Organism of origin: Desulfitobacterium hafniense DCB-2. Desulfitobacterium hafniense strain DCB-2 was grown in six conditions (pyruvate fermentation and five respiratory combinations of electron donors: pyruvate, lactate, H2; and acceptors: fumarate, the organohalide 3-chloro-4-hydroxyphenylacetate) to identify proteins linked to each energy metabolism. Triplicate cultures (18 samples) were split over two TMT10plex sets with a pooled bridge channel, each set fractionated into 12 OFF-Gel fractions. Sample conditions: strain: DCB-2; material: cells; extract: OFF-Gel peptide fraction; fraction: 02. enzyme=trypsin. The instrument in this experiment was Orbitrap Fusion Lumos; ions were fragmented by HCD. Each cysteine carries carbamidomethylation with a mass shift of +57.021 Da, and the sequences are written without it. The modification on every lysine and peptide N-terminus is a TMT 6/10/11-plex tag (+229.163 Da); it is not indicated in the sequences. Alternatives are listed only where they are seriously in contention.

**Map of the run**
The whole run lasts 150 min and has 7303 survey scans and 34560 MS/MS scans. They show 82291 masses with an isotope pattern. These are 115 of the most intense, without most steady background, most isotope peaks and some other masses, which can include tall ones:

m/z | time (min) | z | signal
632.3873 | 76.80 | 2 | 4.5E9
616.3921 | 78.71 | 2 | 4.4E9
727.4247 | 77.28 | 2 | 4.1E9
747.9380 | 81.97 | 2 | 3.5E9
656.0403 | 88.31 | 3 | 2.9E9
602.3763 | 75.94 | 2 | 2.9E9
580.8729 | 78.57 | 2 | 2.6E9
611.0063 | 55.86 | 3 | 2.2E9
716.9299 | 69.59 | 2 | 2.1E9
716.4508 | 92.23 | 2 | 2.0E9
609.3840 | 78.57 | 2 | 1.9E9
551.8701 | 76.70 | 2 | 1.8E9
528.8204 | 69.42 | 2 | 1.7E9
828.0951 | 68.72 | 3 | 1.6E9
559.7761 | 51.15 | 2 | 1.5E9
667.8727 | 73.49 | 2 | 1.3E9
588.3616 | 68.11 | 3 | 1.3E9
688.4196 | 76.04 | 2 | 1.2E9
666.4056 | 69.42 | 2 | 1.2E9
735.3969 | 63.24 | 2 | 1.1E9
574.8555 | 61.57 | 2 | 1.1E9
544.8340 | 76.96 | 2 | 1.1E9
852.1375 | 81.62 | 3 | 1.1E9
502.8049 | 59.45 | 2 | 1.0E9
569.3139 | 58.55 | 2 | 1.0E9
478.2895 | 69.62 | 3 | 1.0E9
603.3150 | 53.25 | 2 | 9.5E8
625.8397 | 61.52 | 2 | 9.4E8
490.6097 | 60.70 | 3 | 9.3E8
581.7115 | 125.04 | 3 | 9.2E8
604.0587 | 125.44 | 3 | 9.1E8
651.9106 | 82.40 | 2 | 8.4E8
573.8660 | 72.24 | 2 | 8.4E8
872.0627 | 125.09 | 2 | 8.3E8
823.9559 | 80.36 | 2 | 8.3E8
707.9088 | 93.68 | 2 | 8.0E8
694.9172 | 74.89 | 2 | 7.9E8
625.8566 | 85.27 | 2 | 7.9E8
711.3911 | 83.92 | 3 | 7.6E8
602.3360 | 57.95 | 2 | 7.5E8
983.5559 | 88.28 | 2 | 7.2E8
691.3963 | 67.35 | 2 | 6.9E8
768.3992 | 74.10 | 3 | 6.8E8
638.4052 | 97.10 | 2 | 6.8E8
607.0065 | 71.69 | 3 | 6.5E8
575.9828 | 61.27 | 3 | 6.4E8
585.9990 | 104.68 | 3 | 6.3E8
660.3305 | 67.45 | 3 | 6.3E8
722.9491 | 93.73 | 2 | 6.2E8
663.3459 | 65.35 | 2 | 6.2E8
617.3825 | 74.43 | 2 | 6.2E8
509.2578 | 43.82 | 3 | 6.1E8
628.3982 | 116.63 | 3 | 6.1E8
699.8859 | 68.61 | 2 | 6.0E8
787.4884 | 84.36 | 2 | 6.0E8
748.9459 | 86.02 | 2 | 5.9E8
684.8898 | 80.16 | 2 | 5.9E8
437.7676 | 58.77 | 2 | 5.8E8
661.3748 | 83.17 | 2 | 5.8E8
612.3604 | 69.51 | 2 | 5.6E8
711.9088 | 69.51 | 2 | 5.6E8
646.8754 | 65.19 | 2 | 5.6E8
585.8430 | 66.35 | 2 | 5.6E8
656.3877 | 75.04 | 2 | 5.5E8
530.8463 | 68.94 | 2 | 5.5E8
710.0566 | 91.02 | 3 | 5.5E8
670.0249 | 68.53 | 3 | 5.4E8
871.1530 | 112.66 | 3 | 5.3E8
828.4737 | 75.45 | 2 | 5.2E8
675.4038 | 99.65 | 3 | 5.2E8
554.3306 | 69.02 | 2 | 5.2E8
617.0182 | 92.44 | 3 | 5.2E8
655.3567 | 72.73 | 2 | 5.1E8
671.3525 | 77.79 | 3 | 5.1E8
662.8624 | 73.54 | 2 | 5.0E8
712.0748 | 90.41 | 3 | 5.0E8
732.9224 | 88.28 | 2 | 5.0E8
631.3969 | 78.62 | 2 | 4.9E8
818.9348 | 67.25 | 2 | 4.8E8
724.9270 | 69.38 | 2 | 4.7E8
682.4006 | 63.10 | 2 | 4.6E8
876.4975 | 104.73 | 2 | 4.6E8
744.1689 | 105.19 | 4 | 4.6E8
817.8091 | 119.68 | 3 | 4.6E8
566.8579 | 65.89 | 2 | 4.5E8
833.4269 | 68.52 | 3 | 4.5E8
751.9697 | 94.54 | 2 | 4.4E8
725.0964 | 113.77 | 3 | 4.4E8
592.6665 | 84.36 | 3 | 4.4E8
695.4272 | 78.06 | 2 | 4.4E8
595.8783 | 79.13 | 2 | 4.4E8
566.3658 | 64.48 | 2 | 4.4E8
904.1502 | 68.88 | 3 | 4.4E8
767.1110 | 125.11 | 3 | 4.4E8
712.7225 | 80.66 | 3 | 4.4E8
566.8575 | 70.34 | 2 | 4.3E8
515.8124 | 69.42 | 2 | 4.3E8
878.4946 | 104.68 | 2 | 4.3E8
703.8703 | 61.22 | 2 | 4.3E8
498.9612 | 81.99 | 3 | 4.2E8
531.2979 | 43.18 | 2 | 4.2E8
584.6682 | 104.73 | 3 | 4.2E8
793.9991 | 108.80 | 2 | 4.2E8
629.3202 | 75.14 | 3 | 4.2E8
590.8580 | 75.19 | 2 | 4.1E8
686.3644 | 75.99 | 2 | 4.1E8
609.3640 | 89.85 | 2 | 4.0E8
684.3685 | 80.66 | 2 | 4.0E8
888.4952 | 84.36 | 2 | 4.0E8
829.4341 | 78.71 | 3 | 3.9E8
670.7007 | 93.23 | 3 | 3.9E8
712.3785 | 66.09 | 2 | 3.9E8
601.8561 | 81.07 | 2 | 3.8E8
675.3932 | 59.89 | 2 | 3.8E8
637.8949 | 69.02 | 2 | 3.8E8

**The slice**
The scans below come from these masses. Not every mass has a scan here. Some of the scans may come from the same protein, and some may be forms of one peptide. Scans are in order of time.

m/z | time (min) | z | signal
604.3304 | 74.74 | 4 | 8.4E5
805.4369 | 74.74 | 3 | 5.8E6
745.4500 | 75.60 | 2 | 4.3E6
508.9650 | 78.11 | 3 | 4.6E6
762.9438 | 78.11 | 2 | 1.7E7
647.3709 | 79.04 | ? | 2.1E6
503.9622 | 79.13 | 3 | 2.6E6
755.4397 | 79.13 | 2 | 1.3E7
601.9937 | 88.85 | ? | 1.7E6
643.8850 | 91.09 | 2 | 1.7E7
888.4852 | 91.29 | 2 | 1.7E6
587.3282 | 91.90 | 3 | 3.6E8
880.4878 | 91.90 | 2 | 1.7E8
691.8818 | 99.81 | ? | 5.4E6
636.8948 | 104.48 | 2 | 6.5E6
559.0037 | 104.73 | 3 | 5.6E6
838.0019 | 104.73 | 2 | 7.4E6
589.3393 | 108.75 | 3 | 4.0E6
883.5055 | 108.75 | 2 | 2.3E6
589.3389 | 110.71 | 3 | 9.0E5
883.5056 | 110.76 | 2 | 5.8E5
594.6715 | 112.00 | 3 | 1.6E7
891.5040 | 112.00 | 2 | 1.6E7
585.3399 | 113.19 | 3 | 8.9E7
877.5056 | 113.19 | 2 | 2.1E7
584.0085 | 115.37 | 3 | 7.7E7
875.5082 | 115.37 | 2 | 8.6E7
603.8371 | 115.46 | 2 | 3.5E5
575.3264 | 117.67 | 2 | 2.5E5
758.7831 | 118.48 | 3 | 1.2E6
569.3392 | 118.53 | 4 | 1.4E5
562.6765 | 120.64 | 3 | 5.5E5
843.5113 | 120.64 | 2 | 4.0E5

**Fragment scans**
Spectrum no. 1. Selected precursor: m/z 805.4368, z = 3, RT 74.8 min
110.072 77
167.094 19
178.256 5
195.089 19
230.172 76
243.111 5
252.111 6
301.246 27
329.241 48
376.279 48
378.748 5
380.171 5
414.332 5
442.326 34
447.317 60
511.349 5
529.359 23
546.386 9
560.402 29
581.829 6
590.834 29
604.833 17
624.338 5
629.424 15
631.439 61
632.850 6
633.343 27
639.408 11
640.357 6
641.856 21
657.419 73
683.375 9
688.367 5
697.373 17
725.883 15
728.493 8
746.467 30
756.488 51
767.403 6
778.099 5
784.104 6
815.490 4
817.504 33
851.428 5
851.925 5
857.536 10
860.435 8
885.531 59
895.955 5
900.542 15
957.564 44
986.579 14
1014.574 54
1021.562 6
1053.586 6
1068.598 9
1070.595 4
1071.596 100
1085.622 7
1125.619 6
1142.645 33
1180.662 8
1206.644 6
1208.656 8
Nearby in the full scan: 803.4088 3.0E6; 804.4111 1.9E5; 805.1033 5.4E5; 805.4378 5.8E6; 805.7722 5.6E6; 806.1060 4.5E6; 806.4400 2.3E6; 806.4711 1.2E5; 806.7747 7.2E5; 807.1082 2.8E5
Peak annotations: 376.28 (y1 +K), 447.32 (y2 +A), 560.40 (y3 +L), 631.44 (y4 +A), 746.47 (y5 +D), 817.50 (y6 +A), 1021.56 (y8 +GM[Oxidation]), 1206.64 (y10 +GQ), 329.24 (b1 +V), 442.33 (b2 +I), 529.36 (b3 +S), 657.42 (b4 +Q), 756.49 (b5 +V), 885.53 (b6 +E), 1014.57 (b7 +E), 1071.60 (b8 +G), 1208.66 (b9 +H), 604.83 (b9^2), 633.34 (b10^2 +G), 697.37 (b11^2 +Q), 725.88 (b12^2 +G), 900.54 (y7-CH4SO), 957.56 (y8-CH4SO), 1085.62 (y9-CH4SO), 1142.65 (y10-CH4SO), 511.35 (b3-H2O), 639.41 (b4-H2O), 1053.59 (b8-H2O), 624.34 (b10-H2O^2), 688.37 (b11-H2O^2), 301.25 (a1), 414.33 (a2), 629.42 (a4), 728.49 (a5), 857.54 (a6), 986.58 (a7), 1180.66 (a9), 784.10 (precursor-CH4SO^3), 167.09 (internal-GH-CO), 195.09 (internal-GH), 243.11 (internal-GQG), 252.11 (internal-GHG), 380.17 (internal-GHGQ), 110.07 (immonium H), 230.17 (tag ion)
Candidate: VISQVEEGHGQGM[Oxidation]ADALAK (99%)

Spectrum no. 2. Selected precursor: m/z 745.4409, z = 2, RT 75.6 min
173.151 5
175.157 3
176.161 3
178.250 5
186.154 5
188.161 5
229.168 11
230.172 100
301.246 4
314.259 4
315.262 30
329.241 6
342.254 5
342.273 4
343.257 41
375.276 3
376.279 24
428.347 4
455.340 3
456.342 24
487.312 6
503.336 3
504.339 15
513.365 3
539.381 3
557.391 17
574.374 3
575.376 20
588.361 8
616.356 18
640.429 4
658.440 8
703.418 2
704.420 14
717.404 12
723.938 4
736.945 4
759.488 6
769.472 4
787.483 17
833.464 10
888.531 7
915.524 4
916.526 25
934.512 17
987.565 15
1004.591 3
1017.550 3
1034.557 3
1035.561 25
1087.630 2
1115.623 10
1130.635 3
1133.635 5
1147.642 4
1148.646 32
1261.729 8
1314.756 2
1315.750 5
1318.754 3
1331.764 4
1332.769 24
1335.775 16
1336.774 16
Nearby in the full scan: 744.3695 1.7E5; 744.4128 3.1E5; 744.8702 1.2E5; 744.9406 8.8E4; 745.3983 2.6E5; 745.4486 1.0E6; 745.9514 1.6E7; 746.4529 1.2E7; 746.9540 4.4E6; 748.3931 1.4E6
Peak annotations: 376.28 (y1 +K), 230.17 (tag ion)
Candidate: ALQDAGELSK (55%) / SRETTIERIR (10%)

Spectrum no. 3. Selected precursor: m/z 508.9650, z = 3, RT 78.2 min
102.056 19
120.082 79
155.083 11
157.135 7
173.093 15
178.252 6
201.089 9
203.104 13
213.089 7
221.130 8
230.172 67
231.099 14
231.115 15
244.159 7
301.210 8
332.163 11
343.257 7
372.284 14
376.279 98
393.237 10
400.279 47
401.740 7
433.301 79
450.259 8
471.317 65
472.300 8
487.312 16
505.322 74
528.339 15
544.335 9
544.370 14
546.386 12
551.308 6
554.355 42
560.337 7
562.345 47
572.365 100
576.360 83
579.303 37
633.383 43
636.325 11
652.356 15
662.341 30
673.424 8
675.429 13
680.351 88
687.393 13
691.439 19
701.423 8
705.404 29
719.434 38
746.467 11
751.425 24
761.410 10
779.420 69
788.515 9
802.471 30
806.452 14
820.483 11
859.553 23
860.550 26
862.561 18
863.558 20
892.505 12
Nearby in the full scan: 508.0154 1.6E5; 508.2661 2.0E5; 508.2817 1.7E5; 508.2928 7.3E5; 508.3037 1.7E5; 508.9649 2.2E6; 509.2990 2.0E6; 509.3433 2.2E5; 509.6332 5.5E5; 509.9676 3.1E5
Peak annotations: 376.28 (y1 +K), 433.30 (y2 +G), 562.35 (y3 +E), 633.38 (y4 +A), 746.47 (y5 +L), 393.24 (b1 +Y), 450.26 (b2 +G), 579.30 (b3 +E), 680.35 (b4 +T), 779.42 (b5 +V), 892.51 (b6 +L), 544.34 (y3-H2O), 662.34 (b4-H2O), 761.41 (b5-H2O), 551.31 (a3), 652.36 (a4), 751.43 (a5), 102.06 (immonium E), 230.17 (tag ion)
Candidate: YGETVLAEGK (99%)

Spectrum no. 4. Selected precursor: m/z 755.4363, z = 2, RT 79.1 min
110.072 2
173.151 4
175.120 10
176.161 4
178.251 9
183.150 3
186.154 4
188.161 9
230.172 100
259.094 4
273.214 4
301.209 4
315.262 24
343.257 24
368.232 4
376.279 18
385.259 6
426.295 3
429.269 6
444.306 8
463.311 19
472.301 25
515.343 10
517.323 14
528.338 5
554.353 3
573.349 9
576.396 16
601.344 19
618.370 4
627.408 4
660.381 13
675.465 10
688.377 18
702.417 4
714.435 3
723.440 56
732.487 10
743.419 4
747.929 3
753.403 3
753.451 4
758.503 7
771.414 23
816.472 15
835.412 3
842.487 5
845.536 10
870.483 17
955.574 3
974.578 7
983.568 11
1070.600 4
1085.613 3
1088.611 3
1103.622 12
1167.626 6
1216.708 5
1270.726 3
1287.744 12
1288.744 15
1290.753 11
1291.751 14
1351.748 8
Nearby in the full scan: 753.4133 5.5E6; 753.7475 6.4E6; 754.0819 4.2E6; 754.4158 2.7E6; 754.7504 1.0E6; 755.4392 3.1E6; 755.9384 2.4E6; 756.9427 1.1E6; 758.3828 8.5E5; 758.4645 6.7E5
Peak annotations: 376.28 (y1 +K), 463.31 (y2 +S), 576.40 (y3 +L), 675.47 (y4 +V), 1167.63 (y8), 343.26 (b1 +I), 472.30 (b2 +E), 601.34 (b3 +E), 688.38 (b4 +S), 835.41 (b5 +M[Oxidation]), 758.50 (y5-CH4SO), 845.54 (y6-CH4SO), 974.58 (y7-CH4SO), 1103.62 (y8-CH4SO), 771.41 (b5-CH4SO), 870.48 (b6-CH4SO), 983.57 (b7-CH4SO), 1070.60 (b8-CH4SO), 315.26 (a1), 444.31 (a2), 573.35 (a3), 660.38 (a4), 723.44 (precursor-CH4SO^2), 230.17 (tag ion)
Candidate: IEESM[Oxidation]VLSK (99%)

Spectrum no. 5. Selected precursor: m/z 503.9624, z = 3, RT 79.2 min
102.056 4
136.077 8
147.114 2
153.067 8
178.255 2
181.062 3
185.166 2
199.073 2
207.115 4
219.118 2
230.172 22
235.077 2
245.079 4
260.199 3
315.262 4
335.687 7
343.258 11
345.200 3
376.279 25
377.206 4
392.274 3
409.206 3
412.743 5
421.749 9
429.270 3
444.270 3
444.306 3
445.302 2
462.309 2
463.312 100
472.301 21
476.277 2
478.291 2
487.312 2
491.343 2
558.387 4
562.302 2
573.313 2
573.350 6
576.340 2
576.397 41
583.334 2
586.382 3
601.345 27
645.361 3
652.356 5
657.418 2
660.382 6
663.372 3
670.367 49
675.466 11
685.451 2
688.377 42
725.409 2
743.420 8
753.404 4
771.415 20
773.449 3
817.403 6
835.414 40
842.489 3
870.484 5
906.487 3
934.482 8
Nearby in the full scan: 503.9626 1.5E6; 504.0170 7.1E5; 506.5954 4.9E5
The same neutral mass as scan 4, in a different charge state and at about the same time. The peaks in common include scan 4's b2, b3, b4, b5, y1, y2, y3 and y4.
Peak annotations: 376.28 (y1 +K), 463.31 (y2 +S), 576.40 (y3 +L), 675.47 (y4 +V), 343.26 (b1 +I), 472.30 (b2 +E), 601.35 (b3 +E), 688.38 (b4 +S), 835.41 (b5 +M[Oxidation]), 934.48 (b6 +V), 445.30 (y2-H2O), 558.39 (y3-H2O), 583.33 (b3-H2O), 670.37 (b4-H2O), 771.42 (b5-CH4SO), 817.40 (b5-H2O), 870.48 (b6-CH4SO), 315.26 (a1), 444.31 (a2), 573.35 (a3), 660.38 (a4), 906.49 (a6), 235.08 (internal-SM[Oxidation]), 102.06 (immonium E), 230.17 (tag ion)
Candidate: IEESM[Oxidation]VLSK (99%)

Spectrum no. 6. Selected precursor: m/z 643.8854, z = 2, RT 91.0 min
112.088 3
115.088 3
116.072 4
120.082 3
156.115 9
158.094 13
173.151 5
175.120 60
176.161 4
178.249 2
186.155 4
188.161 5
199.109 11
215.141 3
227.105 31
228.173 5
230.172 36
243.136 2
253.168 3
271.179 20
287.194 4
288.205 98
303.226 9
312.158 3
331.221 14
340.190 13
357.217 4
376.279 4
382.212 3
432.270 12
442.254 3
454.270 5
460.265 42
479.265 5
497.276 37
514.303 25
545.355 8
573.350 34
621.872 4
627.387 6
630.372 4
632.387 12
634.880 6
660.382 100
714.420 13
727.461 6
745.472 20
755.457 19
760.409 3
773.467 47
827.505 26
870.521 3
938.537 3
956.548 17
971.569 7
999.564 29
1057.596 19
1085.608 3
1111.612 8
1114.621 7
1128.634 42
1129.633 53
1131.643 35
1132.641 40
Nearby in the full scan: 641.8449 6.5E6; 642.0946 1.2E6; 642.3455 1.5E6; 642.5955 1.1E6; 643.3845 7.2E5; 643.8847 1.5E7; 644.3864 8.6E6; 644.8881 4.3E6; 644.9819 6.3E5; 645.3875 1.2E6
Peak annotations: 175.12 (y1 +R), 288.21 (y2 +L), 514.30 (y4 +PE), 627.39 (y5 +I), 714.42 (y6 +S), 827.51 (y7 +L), 956.55 (y8 +E), 331.22 (b1 +T), 460.27 (b2 +E), 573.35 (b3 +L), 660.38 (b4 +S), 773.47 (b5 +I), 870.52 (b6 +P), 999.56 (b7 +E), 158.09 (y1-NH3), 271.18 (y2-NH3), 497.28 (y4-NH3), 938.54 (y8-H2O), 442.25 (b2-H2O), 755.46 (b5-H2O), 303.23 (a1), 432.27 (a2), 545.36 (a3), 632.39 (a4), 745.47 (a5), 971.57 (a7), 634.88 (precursor-H2O^2), 199.11 (internal-PE-CO), 215.14 (internal-EL-CO), 227.11 (internal-PE), 243.14 (internal-EL), 340.19 (internal-IPE), 112.09 (immonium R-NH3), 230.17 (tag ion)
Candidate: TELSIPELR (99%)

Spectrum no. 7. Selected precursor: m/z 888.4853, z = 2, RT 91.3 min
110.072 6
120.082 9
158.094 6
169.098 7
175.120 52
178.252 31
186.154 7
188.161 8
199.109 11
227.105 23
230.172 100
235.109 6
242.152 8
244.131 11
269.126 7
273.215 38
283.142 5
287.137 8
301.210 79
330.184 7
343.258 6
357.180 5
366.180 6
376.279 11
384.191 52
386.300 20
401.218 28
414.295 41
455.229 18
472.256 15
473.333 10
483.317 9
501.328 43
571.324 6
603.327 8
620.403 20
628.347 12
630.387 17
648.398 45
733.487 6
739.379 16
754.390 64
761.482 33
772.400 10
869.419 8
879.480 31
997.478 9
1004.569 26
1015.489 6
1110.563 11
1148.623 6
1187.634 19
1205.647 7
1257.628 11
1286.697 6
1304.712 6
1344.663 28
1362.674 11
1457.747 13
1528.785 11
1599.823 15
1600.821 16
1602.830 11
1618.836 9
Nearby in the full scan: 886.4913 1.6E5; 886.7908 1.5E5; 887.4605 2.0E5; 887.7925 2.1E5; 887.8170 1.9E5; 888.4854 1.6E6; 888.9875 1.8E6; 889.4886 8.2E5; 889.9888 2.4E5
Peak annotations: none
Candidate: none found

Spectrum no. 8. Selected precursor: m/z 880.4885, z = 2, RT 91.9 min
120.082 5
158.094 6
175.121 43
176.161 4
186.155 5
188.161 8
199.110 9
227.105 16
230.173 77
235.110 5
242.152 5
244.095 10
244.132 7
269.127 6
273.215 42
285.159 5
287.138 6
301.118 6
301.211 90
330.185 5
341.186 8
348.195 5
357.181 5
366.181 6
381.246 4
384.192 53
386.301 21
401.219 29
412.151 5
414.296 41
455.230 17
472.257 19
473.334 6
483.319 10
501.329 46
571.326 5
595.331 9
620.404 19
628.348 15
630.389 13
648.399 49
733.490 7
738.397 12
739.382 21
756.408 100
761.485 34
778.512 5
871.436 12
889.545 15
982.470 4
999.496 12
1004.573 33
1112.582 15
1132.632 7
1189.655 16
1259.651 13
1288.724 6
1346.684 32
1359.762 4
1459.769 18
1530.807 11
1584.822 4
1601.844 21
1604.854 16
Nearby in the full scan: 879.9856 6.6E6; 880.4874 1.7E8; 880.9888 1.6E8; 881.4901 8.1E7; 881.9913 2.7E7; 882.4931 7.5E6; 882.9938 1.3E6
Peak annotations: 175.12 (y1 +R), 401.22 (y3 +PE), 472.26 (y4 +A), 571.33 (y5 +V), 628.35 (y6 +G), 756.41 (y7 +Q), 871.44 (y8 +D), 999.50 (y9 +Q), 1112.58 (y10 +L), 1259.65 (y11 +F), 1346.68 (y12 +S), 1459.77 (y13 +I), 301.21 (b1 +A), 414.30 (b2 +I), 501.33 (b3 +S), 648.40 (b4 +F), 761.49 (b5 +L), 889.55 (b6 +Q), 1004.57 (b7 +D), 1132.63 (b8 +Q), 1189.66 (b9 +G), 1288.72 (b10 +V), 1359.76 (b11 +A), 158.09 (y1-NH3), 287.14 (y2-NH3), 384.19 (y3-NH3), 455.23 (y4-NH3), 738.40 (y7-H2O), 739.38 (y7-NH3), 982.47 (y9-NH3), 483.32 (b3-H2O), 630.39 (b4-H2O), 273.22 (a1), 386.30 (a2), 473.33 (a3), 620.40 (a4), 733.49 (a5), 199.11 (internal-PE-CO), 227.11 (internal-PE), 235.11 (internal-SF), 242.15 (internal-LQ), 244.10 (internal-QD), 285.16 (internal-QGV), 301.12 (internal-DQG), 330.19 (internal-ISF-H2O), 348.20 (internal-ISF), 357.18 (internal-LQD), 120.08 (immonium F), 230.17 (tag ion)
Candidate: AISFLQDQGVAPER (99%)

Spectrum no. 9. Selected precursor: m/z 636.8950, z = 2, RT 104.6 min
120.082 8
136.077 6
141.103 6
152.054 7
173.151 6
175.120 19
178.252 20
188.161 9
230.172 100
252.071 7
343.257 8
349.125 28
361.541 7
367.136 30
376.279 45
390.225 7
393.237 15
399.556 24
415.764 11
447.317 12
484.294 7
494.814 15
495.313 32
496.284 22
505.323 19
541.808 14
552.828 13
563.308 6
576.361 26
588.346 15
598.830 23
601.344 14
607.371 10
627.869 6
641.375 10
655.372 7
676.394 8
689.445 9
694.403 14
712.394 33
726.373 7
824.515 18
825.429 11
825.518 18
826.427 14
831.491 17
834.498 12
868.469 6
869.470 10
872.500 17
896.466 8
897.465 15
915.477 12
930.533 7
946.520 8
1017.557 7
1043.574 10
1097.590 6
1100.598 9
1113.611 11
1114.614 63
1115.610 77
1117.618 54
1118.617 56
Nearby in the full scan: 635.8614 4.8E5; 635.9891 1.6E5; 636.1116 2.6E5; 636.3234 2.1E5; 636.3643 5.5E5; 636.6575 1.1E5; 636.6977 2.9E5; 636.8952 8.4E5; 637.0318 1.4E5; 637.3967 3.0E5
Peak annotations: 175.12 (y1 +R), 930.53 (y8), 343.26 (b1 +L), 601.34 (b3 +EE), 872.50 (b6 +ITG), 230.17 (tag ion)
Candidate: LEEITGILR (90%)

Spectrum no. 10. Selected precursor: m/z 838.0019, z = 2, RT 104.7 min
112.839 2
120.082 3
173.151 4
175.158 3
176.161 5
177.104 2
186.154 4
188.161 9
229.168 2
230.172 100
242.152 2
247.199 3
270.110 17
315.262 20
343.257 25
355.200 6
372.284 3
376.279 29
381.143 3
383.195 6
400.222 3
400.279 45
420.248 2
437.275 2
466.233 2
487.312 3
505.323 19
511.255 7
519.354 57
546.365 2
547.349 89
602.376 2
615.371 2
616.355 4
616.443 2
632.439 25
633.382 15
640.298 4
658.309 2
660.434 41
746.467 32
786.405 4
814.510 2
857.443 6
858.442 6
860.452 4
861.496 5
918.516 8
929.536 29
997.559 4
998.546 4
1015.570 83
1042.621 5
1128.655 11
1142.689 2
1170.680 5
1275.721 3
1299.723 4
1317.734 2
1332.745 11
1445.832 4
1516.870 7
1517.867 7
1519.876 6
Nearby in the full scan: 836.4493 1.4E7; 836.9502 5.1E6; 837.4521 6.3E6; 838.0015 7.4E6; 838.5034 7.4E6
Peak annotations: 376.28 (y1 +K), 505.32 (y2 +E), 633.38 (y3 +Q), 746.47 (y4 +L), 861.50 (y5 +D), 918.52 (y6 +G), 1015.57 (y7 +P), 1128.66 (y8 +L), 1275.72 (y9 +F), 1332.75 (y10 +G), 343.26 (b1 +L), 400.28 (b2 +G), 547.35 (b3 +F), 660.43 (b4 +L), 814.51 (b6 +PG), 929.54 (b7 +D), 1042.62 (b8 +L), 1170.68 (b9 +Q), 1299.72 (b10 +E), 487.31 (y2-H2O), 615.37 (y3-H2O), 616.36 (y3-NH3), 997.56 (y7-H2O), 998.55 (y7-NH3), 315.26 (a1), 372.28 (a2), 519.35 (a3), 632.44 (a4), 1142.69 (a9), 242.15 (internal-LQ), 270.11 (internal-PGD), 383.20 (internal-LPGD), 511.26 (internal-PGDLQ), 640.30 (internal-PGDLQE), 120.08 (immonium F), 230.17 (tag ion)
Candidate: LGFLPGDLQEK (99%)

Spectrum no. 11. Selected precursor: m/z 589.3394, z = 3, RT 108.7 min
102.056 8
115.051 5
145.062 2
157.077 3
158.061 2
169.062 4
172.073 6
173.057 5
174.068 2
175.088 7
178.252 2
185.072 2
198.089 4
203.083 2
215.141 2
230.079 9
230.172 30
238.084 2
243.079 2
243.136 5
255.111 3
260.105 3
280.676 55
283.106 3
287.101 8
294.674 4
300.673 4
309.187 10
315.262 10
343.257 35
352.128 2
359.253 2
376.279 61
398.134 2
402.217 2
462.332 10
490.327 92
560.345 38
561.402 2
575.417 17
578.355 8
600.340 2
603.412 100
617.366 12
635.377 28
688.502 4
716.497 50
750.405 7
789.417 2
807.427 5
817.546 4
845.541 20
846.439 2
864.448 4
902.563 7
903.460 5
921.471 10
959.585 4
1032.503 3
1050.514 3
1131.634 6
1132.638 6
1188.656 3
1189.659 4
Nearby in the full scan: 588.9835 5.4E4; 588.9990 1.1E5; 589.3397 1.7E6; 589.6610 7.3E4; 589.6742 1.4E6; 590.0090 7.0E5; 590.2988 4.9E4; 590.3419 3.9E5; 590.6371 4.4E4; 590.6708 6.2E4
Peak annotations: 376.28 (y1 +K), 578.36 (y2 +W[Oxidation]), 635.38 (y3 +G), 750.41 (y4 +D), 807.43 (y5 +G), 864.45 (y6 +G), 921.47 (y7 +G), 1050.51 (y8 +E), 343.26 (b1 +L), 490.33 (b2 +F), 603.41 (b3 +I), 716.50 (b4 +L), 845.54 (b5 +E), 902.56 (b6 +G), 959.59 (b7 +G), 1131.63 (b9 +GD), 1188.66 (b10 +G), 359.25 (y1-NH3), 560.35 (y2-H2O), 617.37 (y3-H2O), 789.42 (y5-H2O), 846.44 (y6-H2O), 903.46 (y7-H2O), 1032.50 (y8-H2O), 315.26 (a1), 462.33 (a2), 575.42 (a3), 688.50 (a4), 817.55 (a5), 115.05 (internal-GG), 145.06 (internal-GD-CO), 172.07 (internal-GGG), 173.06 (internal-GD), 215.14 (internal-LE-CO), 230.08 (internal-GGD), 243.14 (internal-LE), 260.11 (internal-GW[Oxidation]), 287.10 (internal-GGGD), 102.06 (immonium E), 230.17 (tag ion), 1132.64 (b9 13C), 1189.66 (b10 13C)
Candidate: LFILEGGGDGW[Oxidation]K (90%)

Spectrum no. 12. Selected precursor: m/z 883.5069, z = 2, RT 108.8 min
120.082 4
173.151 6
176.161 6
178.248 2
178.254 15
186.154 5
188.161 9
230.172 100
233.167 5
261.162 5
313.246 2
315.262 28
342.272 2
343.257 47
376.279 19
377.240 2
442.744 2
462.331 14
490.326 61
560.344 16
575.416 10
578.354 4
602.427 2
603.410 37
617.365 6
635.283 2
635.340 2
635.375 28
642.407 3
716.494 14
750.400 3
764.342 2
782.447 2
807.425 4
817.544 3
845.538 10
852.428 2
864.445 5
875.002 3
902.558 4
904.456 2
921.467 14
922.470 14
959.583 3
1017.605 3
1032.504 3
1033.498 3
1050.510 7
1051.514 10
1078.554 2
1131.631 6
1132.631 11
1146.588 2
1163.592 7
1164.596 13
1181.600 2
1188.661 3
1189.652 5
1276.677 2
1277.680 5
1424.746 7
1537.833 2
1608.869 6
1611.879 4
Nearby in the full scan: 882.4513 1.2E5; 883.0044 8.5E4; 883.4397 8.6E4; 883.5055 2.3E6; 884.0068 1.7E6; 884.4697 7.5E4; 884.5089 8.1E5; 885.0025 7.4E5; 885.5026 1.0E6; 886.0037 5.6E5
Same neutral mass as scan 11, in a different charge state and at about the same time. Recurring here: scan 11's y1, y2, y3, y4, y5, y6, y7 and y8.
Peak annotations: 376.28 (y1 +K), 578.35 (y2 +W[Oxidation]), 635.38 (y3 +G), 750.40 (y4 +D), 807.43 (y5 +G), 864.45 (y6 +G), 921.47 (y7 +G), 1050.51 (y8 +E), 1163.59 (y9 +L), 1276.68 (y10 +I), 343.26 (b1 +L), 490.33 (b2 +F), 603.41 (b3 +I), 716.49 (b4 +L), 845.54 (b5 +E), 902.56 (b6 +G), 959.58 (b7 +G), 1131.63 (b9 +GD), 1188.66 (b10 +G), 560.34 (y2-H2O), 617.37 (y3-H2O), 1032.50 (y8-H2O), 315.26 (a1), 462.33 (a2), 575.42 (a3), 817.54 (a5), 233.17 (internal-FI-CO), 261.16 (internal-FI), 120.08 (immonium F), 230.17 (tag ion), 922.47 (y7 13C)
Candidate: LFILEGGGDGW[Oxidation]K (90%)

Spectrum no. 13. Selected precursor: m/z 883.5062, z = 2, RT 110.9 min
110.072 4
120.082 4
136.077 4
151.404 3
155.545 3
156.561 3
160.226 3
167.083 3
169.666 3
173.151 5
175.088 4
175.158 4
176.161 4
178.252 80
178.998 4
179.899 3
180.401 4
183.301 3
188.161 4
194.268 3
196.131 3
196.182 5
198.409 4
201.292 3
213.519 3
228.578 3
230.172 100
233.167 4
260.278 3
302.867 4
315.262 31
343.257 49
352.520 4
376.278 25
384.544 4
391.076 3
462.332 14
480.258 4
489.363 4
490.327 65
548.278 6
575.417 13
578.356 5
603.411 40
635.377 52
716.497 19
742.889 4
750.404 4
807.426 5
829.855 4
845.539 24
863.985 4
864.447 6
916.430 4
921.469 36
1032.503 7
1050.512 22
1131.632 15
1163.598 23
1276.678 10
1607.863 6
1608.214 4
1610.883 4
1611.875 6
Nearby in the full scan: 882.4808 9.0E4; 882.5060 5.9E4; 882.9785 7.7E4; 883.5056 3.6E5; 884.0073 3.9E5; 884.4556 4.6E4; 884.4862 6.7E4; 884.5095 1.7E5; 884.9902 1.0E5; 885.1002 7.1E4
Same precursor as scan 12, but 2 min later. The peaks in common include scan 12's y3, y4, y5, y6, y7, y8, y9 and y10.
Peak annotations: 376.28 (y1 +K), 578.36 (y2 +W[Oxidation]), 635.38 (y3 +G), 750.40 (y4 +D), 807.43 (y5 +G), 864.45 (y6 +G), 921.47 (y7 +G), 1050.51 (y8 +E), 1163.60 (y9 +L), 1276.68 (y10 +I), 343.26 (b1 +L), 490.33 (b2 +F), 603.41 (b3 +I), 716.50 (b4 +L), 845.54 (b5 +E), 1131.63 (b9), 1032.50 (y8-H2O), 315.26 (a1), 462.33 (a2), 575.42 (a3), 120.08 (immonium F), 230.17 (tag ion)
Candidate: LFILEGGGDGW[Oxidation]K (90%)

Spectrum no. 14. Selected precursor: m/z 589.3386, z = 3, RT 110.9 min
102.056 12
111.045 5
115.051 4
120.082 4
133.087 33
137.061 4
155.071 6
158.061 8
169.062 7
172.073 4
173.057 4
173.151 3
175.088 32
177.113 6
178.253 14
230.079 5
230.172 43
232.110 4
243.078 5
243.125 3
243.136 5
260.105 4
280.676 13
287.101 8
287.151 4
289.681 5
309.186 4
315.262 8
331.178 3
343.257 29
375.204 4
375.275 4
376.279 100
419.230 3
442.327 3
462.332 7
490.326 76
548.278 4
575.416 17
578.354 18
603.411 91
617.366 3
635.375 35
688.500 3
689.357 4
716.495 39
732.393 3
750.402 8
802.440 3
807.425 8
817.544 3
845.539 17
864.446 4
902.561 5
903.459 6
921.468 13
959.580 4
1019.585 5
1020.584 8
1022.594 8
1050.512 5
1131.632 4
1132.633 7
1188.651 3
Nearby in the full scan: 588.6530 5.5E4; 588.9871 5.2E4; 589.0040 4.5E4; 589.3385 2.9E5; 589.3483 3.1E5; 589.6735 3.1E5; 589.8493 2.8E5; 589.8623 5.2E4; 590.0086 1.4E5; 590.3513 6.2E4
Same precursor as scan 11, but 2 min later. Recurring here: scan 11's y1, y2, y3, y4, y5, y6, y7 and y8.
Peak annotations: 376.28 (y1 +K), 578.35 (y2 +W[Oxidation]), 289.68 (y2^2), 635.38 (y3 +G), 750.40 (y4 +D), 807.43 (y5 +G), 864.45 (y6 +G), 921.47 (y7 +G), 1050.51 (y8 +E), 343.26 (b1 +L), 490.33 (b2 +F), 603.41 (b3 +I), 716.50 (b4 +L), 845.54 (b5 +E), 902.56 (b6 +G), 959.58 (b7 +G), 1131.63 (b9 +GD), 1188.65 (b10 +G), 617.37 (y3-H2O), 732.39 (y4-H2O), 903.46 (y7-H2O), 315.26 (a1), 462.33 (a2), 575.42 (a3), 688.50 (a4), 817.54 (a5), 115.05 (internal-GG), 172.07 (internal-GGG), 173.06 (internal-GD), 230.08 (internal-GGD), 232.11 (internal-GW[Oxidation]-CO), 243.14 (internal-LE), 260.11 (internal-GW[Oxidation]), 287.10 (internal-GGGD), 102.06 (immonium E), 120.08 (immonium F), 230.17 (tag ion)
Candidate: LFILEGGGDGW[Oxidation]K (90%)

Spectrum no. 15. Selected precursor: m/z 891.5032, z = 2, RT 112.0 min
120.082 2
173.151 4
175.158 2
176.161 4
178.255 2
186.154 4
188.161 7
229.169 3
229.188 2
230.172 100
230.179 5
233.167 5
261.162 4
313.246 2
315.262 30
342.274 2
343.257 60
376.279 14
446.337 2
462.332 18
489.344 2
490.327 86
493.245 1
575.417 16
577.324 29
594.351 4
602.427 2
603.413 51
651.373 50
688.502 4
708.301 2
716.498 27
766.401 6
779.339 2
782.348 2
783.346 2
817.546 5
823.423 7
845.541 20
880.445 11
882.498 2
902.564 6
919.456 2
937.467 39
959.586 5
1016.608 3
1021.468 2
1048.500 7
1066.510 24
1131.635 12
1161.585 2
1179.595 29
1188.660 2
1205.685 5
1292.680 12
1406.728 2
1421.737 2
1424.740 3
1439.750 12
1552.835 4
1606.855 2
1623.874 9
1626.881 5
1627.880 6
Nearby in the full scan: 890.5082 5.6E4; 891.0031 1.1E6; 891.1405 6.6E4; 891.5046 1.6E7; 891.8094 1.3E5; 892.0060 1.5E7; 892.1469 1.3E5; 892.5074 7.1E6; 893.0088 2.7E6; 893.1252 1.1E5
Against scan 12, this peptide measures about 15.99 Da heavier. Recurring here: scan 12's b3, b4, b5, b6, b7, b9, b10 and y1. Shifted by that mass: that scan's y2 to 594.35, y3 to 651.37, y4 to 766.40, y5 to 823.42, y6 to 880.45.
Peak annotations: 376.28 (y1 +K), 594.35 (y2 +W[Dioxidation]), 651.37 (y3 +G), 766.40 (y4 +D), 823.42 (y5 +G), 880.45 (y6 +G), 937.47 (y7 +G), 1066.51 (y8 +E), 1179.60 (y9 +L), 1292.68 (y10 +I), 1439.75 (y11 +F), 343.26 (b1 +L), 490.33 (b2 +F), 603.41 (b3 +I), 716.50 (b4 +L), 845.54 (b5 +E), 902.56 (b6 +G), 959.59 (b7 +G), 1016.61 (b8 +G), 1131.64 (b9 +D), 1188.66 (b10 +G), 1406.73 (b11 +W[Dioxidation]), 577.32 (y2-NH3), 919.46 (y7-H2O), 1048.50 (y8-H2O), 1161.59 (y9-H2O), 1421.74 (y11-H2O), 315.26 (a1), 462.33 (a2), 575.42 (a3), 688.50 (a4), 817.55 (a5), 882.50 (precursor-H2O^2), 233.17 (internal-FI-CO), 261.16 (internal-FI), 120.08 (immonium F), 230.17 (tag ion)
Candidate: LFILEGGGDGW[Dioxidation]K (90%)

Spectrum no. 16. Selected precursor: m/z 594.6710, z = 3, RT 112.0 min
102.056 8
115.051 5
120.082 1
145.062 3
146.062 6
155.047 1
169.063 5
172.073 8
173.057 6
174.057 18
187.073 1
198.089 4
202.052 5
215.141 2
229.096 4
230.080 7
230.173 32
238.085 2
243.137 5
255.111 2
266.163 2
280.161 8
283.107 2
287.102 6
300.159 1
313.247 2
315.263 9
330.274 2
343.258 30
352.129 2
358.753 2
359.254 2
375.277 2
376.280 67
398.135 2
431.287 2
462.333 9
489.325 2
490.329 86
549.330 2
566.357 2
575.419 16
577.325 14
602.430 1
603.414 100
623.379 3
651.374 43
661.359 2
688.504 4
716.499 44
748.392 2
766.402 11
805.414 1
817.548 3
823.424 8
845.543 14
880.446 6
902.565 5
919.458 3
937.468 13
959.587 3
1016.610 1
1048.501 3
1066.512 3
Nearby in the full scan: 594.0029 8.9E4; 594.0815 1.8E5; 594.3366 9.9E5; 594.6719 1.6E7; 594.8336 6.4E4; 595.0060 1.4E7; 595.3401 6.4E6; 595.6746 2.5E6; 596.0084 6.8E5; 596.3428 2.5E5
Same neutral mass as scan 15, at another charge and at about the same time. Recurring here: scan 15's b8, y1, y3, y4, y5, y6, y7 and y8.
Peak annotations: 376.28 (y1 +K), 651.37 (y3 +GW[Dioxidation]), 766.40 (y4 +D), 823.42 (y5 +G), 880.45 (y6 +G), 937.47 (y7 +G), 1066.51 (y8 +E), 343.26 (b1 +L), 490.33 (b2 +F), 603.41 (b3 +I), 716.50 (b4 +L), 845.54 (b5 +E), 902.57 (b6 +G), 959.59 (b7 +G), 1016.61 (b8 +G), 359.25 (y1-NH3), 577.33 (y2-NH3), 748.39 (y4-H2O), 805.41 (y5-H2O), 919.46 (y7-H2O), 1048.50 (y8-H2O), 315.26 (a1), 462.33 (a2), 575.42 (a3), 688.50 (a4), 817.55 (a5), 115.05 (internal-GG), 145.06 (internal-GD-CO), 169.06 (internal-EG-H2O), 172.07 (internal-GGG), 173.06 (internal-GD), 187.07 (internal-EG), 215.14 (internal-LE-CO), 230.08 (internal-GGD), 243.14 (internal-LE), 287.10 (internal-GGGD), 300.16 (internal-LEG), 102.06 (immonium E), 120.08 (immonium F), 230.17 (tag ion)
Candidate: LFILEGGGDGW[Dioxidation]K (90%)

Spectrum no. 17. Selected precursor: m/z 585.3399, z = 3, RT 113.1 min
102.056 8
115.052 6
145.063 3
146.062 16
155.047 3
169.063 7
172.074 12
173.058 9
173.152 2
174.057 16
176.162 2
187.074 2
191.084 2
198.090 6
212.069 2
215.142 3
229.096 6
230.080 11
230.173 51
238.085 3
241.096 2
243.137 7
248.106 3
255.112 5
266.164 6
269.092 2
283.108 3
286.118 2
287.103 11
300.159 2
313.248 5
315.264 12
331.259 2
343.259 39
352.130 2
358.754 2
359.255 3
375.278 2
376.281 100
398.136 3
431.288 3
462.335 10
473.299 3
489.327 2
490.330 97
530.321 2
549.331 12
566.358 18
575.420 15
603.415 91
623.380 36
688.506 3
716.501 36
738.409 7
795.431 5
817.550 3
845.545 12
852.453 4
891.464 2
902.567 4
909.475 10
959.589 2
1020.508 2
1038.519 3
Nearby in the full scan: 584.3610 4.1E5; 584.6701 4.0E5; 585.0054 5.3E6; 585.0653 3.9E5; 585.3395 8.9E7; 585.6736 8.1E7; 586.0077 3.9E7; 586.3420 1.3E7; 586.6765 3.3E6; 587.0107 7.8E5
Compared with scan 14, this peptide measures about 12.00 Da lighter. The peaks in common include scan 14's b1, b2, b3, b4, b5, b6, b7 and y1. Moved by the same mass: scan 14's y2 to 566.36, y3 to 623.38, y4 to 738.41, y5 to 795.43, y6 to 852.45.
Peak annotations: 376.28 (y1 +K), 566.36 (y2 +W[Trp->Kynurenin]), 623.38 (y3 +G), 738.41 (y4 +D), 795.43 (y5 +G), 852.45 (y6 +G), 909.48 (y7 +G), 1038.52 (y8 +E), 343.26 (b1 +L), 490.33 (b2 +F), 603.42 (b3 +I), 716.50 (b4 +L), 845.55 (b5 +E), 902.57 (b6 +G), 959.59 (b7 +G), 359.26 (y1-NH3), 549.33 (y2-NH3), 891.46 (y7-H2O), 1020.51 (y8-H2O), 315.26 (a1), 462.34 (a2), 575.42 (a3), 688.51 (a4), 817.55 (a5), 115.05 (internal-GG), 145.06 (internal-GD-CO), 169.06 (internal-EG-H2O), 172.07 (internal-GGG), 173.06 (internal-GD), 187.07 (internal-EG), 215.14 (internal-LE-CO), 230.08 (internal-GGD), 243.14 (internal-LE), 248.11 (internal-GW[Trp->Kynurenin]), 287.10 (internal-GGGD), 300.16 (internal-LEG), 102.06 (immonium E), 230.17 (tag ion)
Candidate: LFILEGGGDGW[Trp->Kynurenin]K (90%)

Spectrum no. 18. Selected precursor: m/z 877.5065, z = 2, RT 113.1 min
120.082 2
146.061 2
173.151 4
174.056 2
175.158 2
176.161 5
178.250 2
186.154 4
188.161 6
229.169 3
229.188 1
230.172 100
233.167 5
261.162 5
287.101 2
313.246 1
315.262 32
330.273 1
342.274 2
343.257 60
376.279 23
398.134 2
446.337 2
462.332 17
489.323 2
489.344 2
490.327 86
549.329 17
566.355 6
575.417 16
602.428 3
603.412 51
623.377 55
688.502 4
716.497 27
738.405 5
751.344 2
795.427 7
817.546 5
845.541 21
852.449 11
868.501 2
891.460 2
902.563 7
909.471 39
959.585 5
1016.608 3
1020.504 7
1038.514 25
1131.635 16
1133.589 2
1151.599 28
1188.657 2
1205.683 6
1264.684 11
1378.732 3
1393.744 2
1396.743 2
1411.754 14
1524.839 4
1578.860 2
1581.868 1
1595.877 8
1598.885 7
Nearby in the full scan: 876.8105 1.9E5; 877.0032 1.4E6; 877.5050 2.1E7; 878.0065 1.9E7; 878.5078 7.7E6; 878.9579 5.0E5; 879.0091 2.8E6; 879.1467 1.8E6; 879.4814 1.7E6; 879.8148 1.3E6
Same neutral mass as scan 17, at another charge and at about the same time. Recurring here: that scan's y1, y2, y3, y4, y5, y6, y7 and y8.
Peak annotations: 376.28 (y1 +K), 566.36 (y2 +W[Trp->Kynurenin]), 623.38 (y3 +G), 738.41 (y4 +D), 795.43 (y5 +G), 852.45 (y6 +G), 909.47 (y7 +G), 1038.51 (y8 +E), 1151.60 (y9 +L), 1264.68 (y10 +I), 1411.75 (y11 +F), 343.26 (b1 +L), 490.33 (b2 +F), 603.41 (b3 +I), 716.50 (b4 +L), 845.54 (b5 +E), 902.56 (b6 +G), 959.59 (b7 +G), 1016.61 (b8 +G), 1131.64 (b9 +D), 1188.66 (b10 +G), 1378.73 (b11 +W[Trp->Kynurenin]), 549.33 (y2-NH3), 891.46 (y7-H2O), 1020.50 (y8-H2O), 1133.59 (y9-H2O), 1393.74 (y11-H2O), 315.26 (a1), 462.33 (a2), 575.42 (a3), 688.50 (a4), 817.55 (a5), 868.50 (precursor-H2O^2), 233.17 (internal-FI-CO), 261.16 (internal-FI), 287.10 (internal-GGGD), 120.08 (immonium F), 230.17 (tag ion)
Candidate: LFILEGGGDGW[Trp->Kynurenin]K (90%)

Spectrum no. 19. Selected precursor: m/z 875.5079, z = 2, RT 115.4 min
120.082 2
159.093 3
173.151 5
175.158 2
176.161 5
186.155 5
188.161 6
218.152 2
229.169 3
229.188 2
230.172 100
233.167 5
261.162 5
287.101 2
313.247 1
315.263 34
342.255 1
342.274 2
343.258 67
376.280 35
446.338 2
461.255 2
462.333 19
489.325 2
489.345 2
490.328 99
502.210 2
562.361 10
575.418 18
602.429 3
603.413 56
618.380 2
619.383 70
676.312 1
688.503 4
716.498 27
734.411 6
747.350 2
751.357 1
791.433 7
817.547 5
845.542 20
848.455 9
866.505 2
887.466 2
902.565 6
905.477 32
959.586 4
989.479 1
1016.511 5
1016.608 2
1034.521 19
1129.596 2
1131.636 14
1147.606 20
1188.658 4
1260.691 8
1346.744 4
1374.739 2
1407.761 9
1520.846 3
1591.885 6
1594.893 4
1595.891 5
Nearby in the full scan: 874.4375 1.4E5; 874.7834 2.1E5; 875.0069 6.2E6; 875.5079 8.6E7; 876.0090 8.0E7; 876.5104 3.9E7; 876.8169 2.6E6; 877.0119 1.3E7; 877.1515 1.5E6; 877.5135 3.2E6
Relative to scan 17, the neutral mass is about 4.00 Da lighter. Recurring here: scan 17's b1, b2, b3, b4, b5, b6, b7 and y1. Shifted by that mass: scan 17's y2 to 562.36, y3 to 619.38, y4 to 734.41, y5 to 791.43, y6 to 848.46.
Peak annotations: 376.28 (y1 +K), 562.36 (y2 +W), 619.38 (y3 +G), 734.41 (y4 +D), 791.43 (y5 +G), 848.46 (y6 +G), 905.48 (y7 +G), 1034.52 (y8 +E), 1147.61 (y9 +L), 1260.69 (y10 +I), 1407.76 (y11 +F), 343.26 (b1 +L), 490.33 (b2 +F), 603.41 (b3 +I), 716.50 (b4 +L), 845.54 (b5 +E), 902.57 (b6 +G), 959.59 (b7 +G), 1016.61 (b8 +G), 1131.64 (b9 +D), 1188.66 (b10 +G), 1374.74 (b11 +W), 887.47 (y7-H2O), 1016.51 (y8-H2O), 1129.60 (y9-H2O), 315.26 (a1), 462.33 (a2), 575.42 (a3), 688.50 (a4), 817.55 (a5), 1346.74 (a11), 866.51 (precursor-H2O^2), 233.17 (internal-FI-CO), 261.16 (internal-FI), 287.10 (internal-GGGD), 120.08 (immonium F), 159.09 (immonium W), 230.17 (tag ion)
Candidate: LFILEGGGDGWK (99%)

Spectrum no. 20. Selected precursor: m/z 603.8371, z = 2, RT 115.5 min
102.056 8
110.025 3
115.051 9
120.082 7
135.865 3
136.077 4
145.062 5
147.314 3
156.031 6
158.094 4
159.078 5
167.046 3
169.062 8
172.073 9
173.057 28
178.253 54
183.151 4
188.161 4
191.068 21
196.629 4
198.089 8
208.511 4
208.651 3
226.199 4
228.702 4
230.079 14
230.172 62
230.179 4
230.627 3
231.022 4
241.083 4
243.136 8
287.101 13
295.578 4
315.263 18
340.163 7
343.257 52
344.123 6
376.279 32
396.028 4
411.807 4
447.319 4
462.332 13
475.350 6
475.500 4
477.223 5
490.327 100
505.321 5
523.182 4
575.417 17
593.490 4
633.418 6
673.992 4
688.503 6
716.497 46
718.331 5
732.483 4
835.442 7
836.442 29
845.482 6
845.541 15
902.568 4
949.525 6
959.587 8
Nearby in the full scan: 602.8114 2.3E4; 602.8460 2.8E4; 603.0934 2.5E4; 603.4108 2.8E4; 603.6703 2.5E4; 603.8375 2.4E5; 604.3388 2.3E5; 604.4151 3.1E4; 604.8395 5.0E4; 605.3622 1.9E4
Against scan 19, this peptide measures about 543.34 Da lighter. Shared peaks include that scan's b1, b2, b4, b5, b6 and b7. Shifted by that mass: scan 19's y4 to 191.07 (y2 here).
Peak annotations: 191.07 (y2 +DG), 343.26 (b1 +L), 490.33 (b2 +F), 716.50 (b4 +IL), 845.54 (b5 +E), 902.57 (b6 +G), 959.59 (b7 +G), 173.06 (y2-H2O), 230.08 (y3-H2O), 287.10 (y4-H2O), 344.12 (y5-H2O), 315.26 (a1), 462.33 (a2), 575.42 (a3), 688.50 (a4), 115.05 (internal-GG), 172.07 (internal-GGG), 243.14 (internal-LE), 102.06 (immonium E), 120.08 (immonium F), 230.17 (tag ion)
Candidate: LFILEGGGDG (99%)

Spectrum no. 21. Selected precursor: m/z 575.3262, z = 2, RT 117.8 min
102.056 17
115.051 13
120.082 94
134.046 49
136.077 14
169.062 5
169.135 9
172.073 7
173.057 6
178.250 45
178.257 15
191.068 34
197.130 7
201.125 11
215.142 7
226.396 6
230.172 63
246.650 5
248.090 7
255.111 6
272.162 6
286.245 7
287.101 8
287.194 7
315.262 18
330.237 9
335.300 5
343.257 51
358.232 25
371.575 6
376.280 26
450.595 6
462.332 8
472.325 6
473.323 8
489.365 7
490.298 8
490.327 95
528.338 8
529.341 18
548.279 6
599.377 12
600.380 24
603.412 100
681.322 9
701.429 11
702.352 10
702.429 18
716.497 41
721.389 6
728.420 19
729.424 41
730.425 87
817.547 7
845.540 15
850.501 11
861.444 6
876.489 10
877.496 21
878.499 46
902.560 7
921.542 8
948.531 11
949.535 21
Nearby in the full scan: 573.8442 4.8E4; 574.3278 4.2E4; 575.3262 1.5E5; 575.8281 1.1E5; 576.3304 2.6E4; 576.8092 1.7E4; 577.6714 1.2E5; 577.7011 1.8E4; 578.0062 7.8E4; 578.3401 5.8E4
Relative to scan 20, the neutral mass is about 57.02 Da lighter. The peaks in common include scan 20's b1, b2, b4, b5 and b6. Shifted by that mass: scan 20's y2 to 134.05 (y1 here).
Peak annotations: 134.05 (y1 +D), 191.07 (y2 +G), 248.09 (y3 +G), 343.26 (b1 +L), 490.33 (b2 +F), 603.41 (b3 +I), 716.50 (b4 +L), 845.54 (b5 +E), 902.56 (b6 +G), 173.06 (y2-H2O), 287.10 (y4-H2O), 315.26 (a1), 462.33 (a2), 817.55 (a5), 115.05 (internal-GG), 172.07 (internal-GGG), 102.06 (immonium E), 120.08 (immonium F), 230.17 (tag ion)
Candidate: LFILEGGGD (99%)

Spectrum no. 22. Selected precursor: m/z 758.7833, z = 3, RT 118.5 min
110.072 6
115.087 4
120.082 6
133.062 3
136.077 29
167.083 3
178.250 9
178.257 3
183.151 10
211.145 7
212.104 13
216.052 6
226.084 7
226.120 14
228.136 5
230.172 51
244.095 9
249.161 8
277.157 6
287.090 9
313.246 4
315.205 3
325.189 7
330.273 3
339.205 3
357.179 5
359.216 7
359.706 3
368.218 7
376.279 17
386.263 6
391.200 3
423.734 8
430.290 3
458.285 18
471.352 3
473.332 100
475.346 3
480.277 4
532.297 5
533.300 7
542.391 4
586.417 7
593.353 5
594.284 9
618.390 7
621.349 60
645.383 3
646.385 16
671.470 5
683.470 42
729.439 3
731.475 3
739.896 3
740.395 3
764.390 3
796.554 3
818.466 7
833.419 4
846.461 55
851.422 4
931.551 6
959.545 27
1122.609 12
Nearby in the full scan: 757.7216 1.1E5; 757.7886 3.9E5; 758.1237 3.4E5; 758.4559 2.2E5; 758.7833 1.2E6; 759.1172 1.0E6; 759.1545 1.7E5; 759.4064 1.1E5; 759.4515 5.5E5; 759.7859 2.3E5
Peak annotations: 376.28 (y1 +K), 473.33 (y2 +P), 586.42 (y3 +L), 683.47 (y4 +P), 796.55 (y5 +I), 359.22 (b1 +E), 458.29 (b2 +V), 621.35 (b3 +Y), 846.46 (b5 +PQ), 959.55 (b6 +I), 1122.61 (b7 +Y), 430.29 (a2), 593.35 (a3), 818.47 (a5), 931.55 (a6), 183.15 (internal-IP-CO), 211.15 (internal-IP), 226.08 (internal-NE-H2O), 226.12 (internal-PQ), 228.14 (internal-LN), 244.10 (internal-NE), 249.16 (internal-IY-CO), 277.16 (internal-IY), 339.21 (internal-PQI), 357.18 (internal-LNE), 391.20 (internal-YLN), 136.08 (immonium Y), 230.17 (tag ion)
Candidate: EVYPQIYLNEIPLPK (99%)

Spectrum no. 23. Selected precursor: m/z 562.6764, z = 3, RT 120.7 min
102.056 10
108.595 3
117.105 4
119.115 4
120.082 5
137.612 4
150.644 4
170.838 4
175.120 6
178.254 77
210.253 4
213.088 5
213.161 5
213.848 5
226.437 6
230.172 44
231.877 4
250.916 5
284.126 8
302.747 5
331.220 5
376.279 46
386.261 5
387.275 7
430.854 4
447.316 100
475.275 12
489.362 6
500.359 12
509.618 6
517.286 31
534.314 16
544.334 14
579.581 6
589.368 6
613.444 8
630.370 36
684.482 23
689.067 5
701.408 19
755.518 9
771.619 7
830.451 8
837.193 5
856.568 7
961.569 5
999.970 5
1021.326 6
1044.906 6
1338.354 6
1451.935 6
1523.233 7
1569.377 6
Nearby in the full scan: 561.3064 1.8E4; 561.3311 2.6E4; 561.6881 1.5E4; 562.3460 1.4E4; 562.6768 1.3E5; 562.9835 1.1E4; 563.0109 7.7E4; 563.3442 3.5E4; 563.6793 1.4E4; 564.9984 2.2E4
Peak annotations: 175.12 (y1 +R), 387.28 (y3 +VL), 500.36 (y4 +L), 613.44 (y5 +L), 684.48 (y6 +A), 755.52 (y7 +A), 856.57 (y8 +T), 517.29 (b3 +ESA), 630.37 (b4 +L), 701.41 (b5 +A), 830.45 (b6 +E), 331.22 (a1), 102.06 (immonium E), 230.17 (tag ion)
Candidate: ESALAETAALLVLR (99%)

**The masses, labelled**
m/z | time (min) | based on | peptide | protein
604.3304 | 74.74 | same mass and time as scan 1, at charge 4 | VISQVEEGHGQGM[Oxidation]ADALAK | PhoH-like protein (B8FUL5)
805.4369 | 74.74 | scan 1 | VISQVEEGHGQGM[Oxidation]ADALAK | PhoH-like protein (B8FUL5)
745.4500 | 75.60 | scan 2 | ALQDAGELSK (uncertain) | NMT1/THI5 like domain protein (B8FWQ8), if the peptide is right
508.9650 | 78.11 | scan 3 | YGETVLAEGK | Fatty acid biosynthesis transcriptional regulator (B8FRS8)
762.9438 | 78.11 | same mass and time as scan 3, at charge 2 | YGETVLAEGK | Fatty acid biosynthesis transcriptional regulator (B8FRS8)
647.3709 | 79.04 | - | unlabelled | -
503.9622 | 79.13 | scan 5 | IEESM[Oxidation]VLSK | Fatty acid biosynthesis transcriptional regulator (B8FRS8)
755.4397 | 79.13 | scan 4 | IEESM[Oxidation]VLSK | Fatty acid biosynthesis transcriptional regulator (B8FRS8)
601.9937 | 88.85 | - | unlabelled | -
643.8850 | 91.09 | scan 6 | TELSIPELR | Fatty acid biosynthesis transcriptional regulator (B8FRS8)
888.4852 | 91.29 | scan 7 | unlabelled | -
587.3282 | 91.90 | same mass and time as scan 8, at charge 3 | AISFLQDQGVAPER | Rhodanese domain protein (B8FS94)
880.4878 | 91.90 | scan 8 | AISFLQDQGVAPER | Rhodanese domain protein (B8FS94)
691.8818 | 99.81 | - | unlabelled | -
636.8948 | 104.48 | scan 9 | LEEITGILR | Beta-lactamase domain protein (B8FZL7)
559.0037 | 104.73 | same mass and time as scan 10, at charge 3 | LGFLPGDLQEK | PhoH-like protein (B8FUL5)
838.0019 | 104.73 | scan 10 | LGFLPGDLQEK | PhoH-like protein (B8FUL5)
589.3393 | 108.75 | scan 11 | LFILEGGGDGW[Oxidation]K | Rhodanese domain protein (B8FS94)
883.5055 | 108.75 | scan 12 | LFILEGGGDGW[Oxidation]K | Rhodanese domain protein (B8FS94)
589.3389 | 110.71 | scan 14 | LFILEGGGDGW[Oxidation]K | Rhodanese domain protein (B8FS94)
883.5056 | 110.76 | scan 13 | LFILEGGGDGW[Oxidation]K | Rhodanese domain protein (B8FS94)
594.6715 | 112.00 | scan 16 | LFILEGGGDGW[Dioxidation]K | Rhodanese domain protein (B8FS94)
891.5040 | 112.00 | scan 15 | LFILEGGGDGW[Dioxidation]K | Rhodanese domain protein (B8FS94)
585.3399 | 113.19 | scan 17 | LFILEGGGDGW[Trp->Kynurenin]K | Rhodanese domain protein (B8FS94)
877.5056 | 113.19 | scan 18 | LFILEGGGDGW[Trp->Kynurenin]K | Rhodanese domain protein (B8FS94)
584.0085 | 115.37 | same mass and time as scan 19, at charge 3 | LFILEGGGDGWK | Rhodanese domain protein (B8FS94)
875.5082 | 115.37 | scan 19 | LFILEGGGDGWK | Rhodanese domain protein (B8FS94)
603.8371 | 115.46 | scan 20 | LFILEGGGDG | Rhodanese domain protein (B8FS94)
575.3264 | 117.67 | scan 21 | LFILEGGGD | Rhodanese domain protein (B8FS94)
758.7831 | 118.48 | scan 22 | EVYPQIYLNEIPLPK | Beta-lactamase domain protein (B8FZL7)
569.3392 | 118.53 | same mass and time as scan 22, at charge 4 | EVYPQIYLNEIPLPK | Beta-lactamase domain protein (B8FZL7)
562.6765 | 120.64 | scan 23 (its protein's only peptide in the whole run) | ESALAETAALLVLR | Transposase IS3/IS911 family protein (B8FVQ4) (rests on one peptide)
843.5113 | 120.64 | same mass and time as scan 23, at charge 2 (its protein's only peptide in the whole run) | ESALAETAALLVLR | Transposase IS3/IS911 family protein (B8FVQ4) (rests on one peptide)

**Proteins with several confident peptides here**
- Scans 1 and 10: 2 peptides of PhoH-like protein (Dhaf_4280, B8FUL5). These scans cover residues 81-99 and 173-183 of its 323 residues.
- Scans 3, 4, 5 and 6: 3 peptides of Fatty acid biosynthesis transcriptional regulator (Dhaf_3822, B8FRS8). These scans cover residues 44-52, 93-101 and 142-151 of its 189 residues.
- Scans 8, 11, 12, 13, 14, 15, 16, 17, 18, 19, 20 and 21: 4 peptides of Rhodanese domain protein (Dhaf_3866, B8FS94). These scans cover residues 126-151 of its 166 residues.
- Scans 9 and 22: 2 peptides of Beta-lactamase domain protein (Dhaf_1031, B8FZL7). These scans cover residues 4-18 and 249-257 of its 323 residues.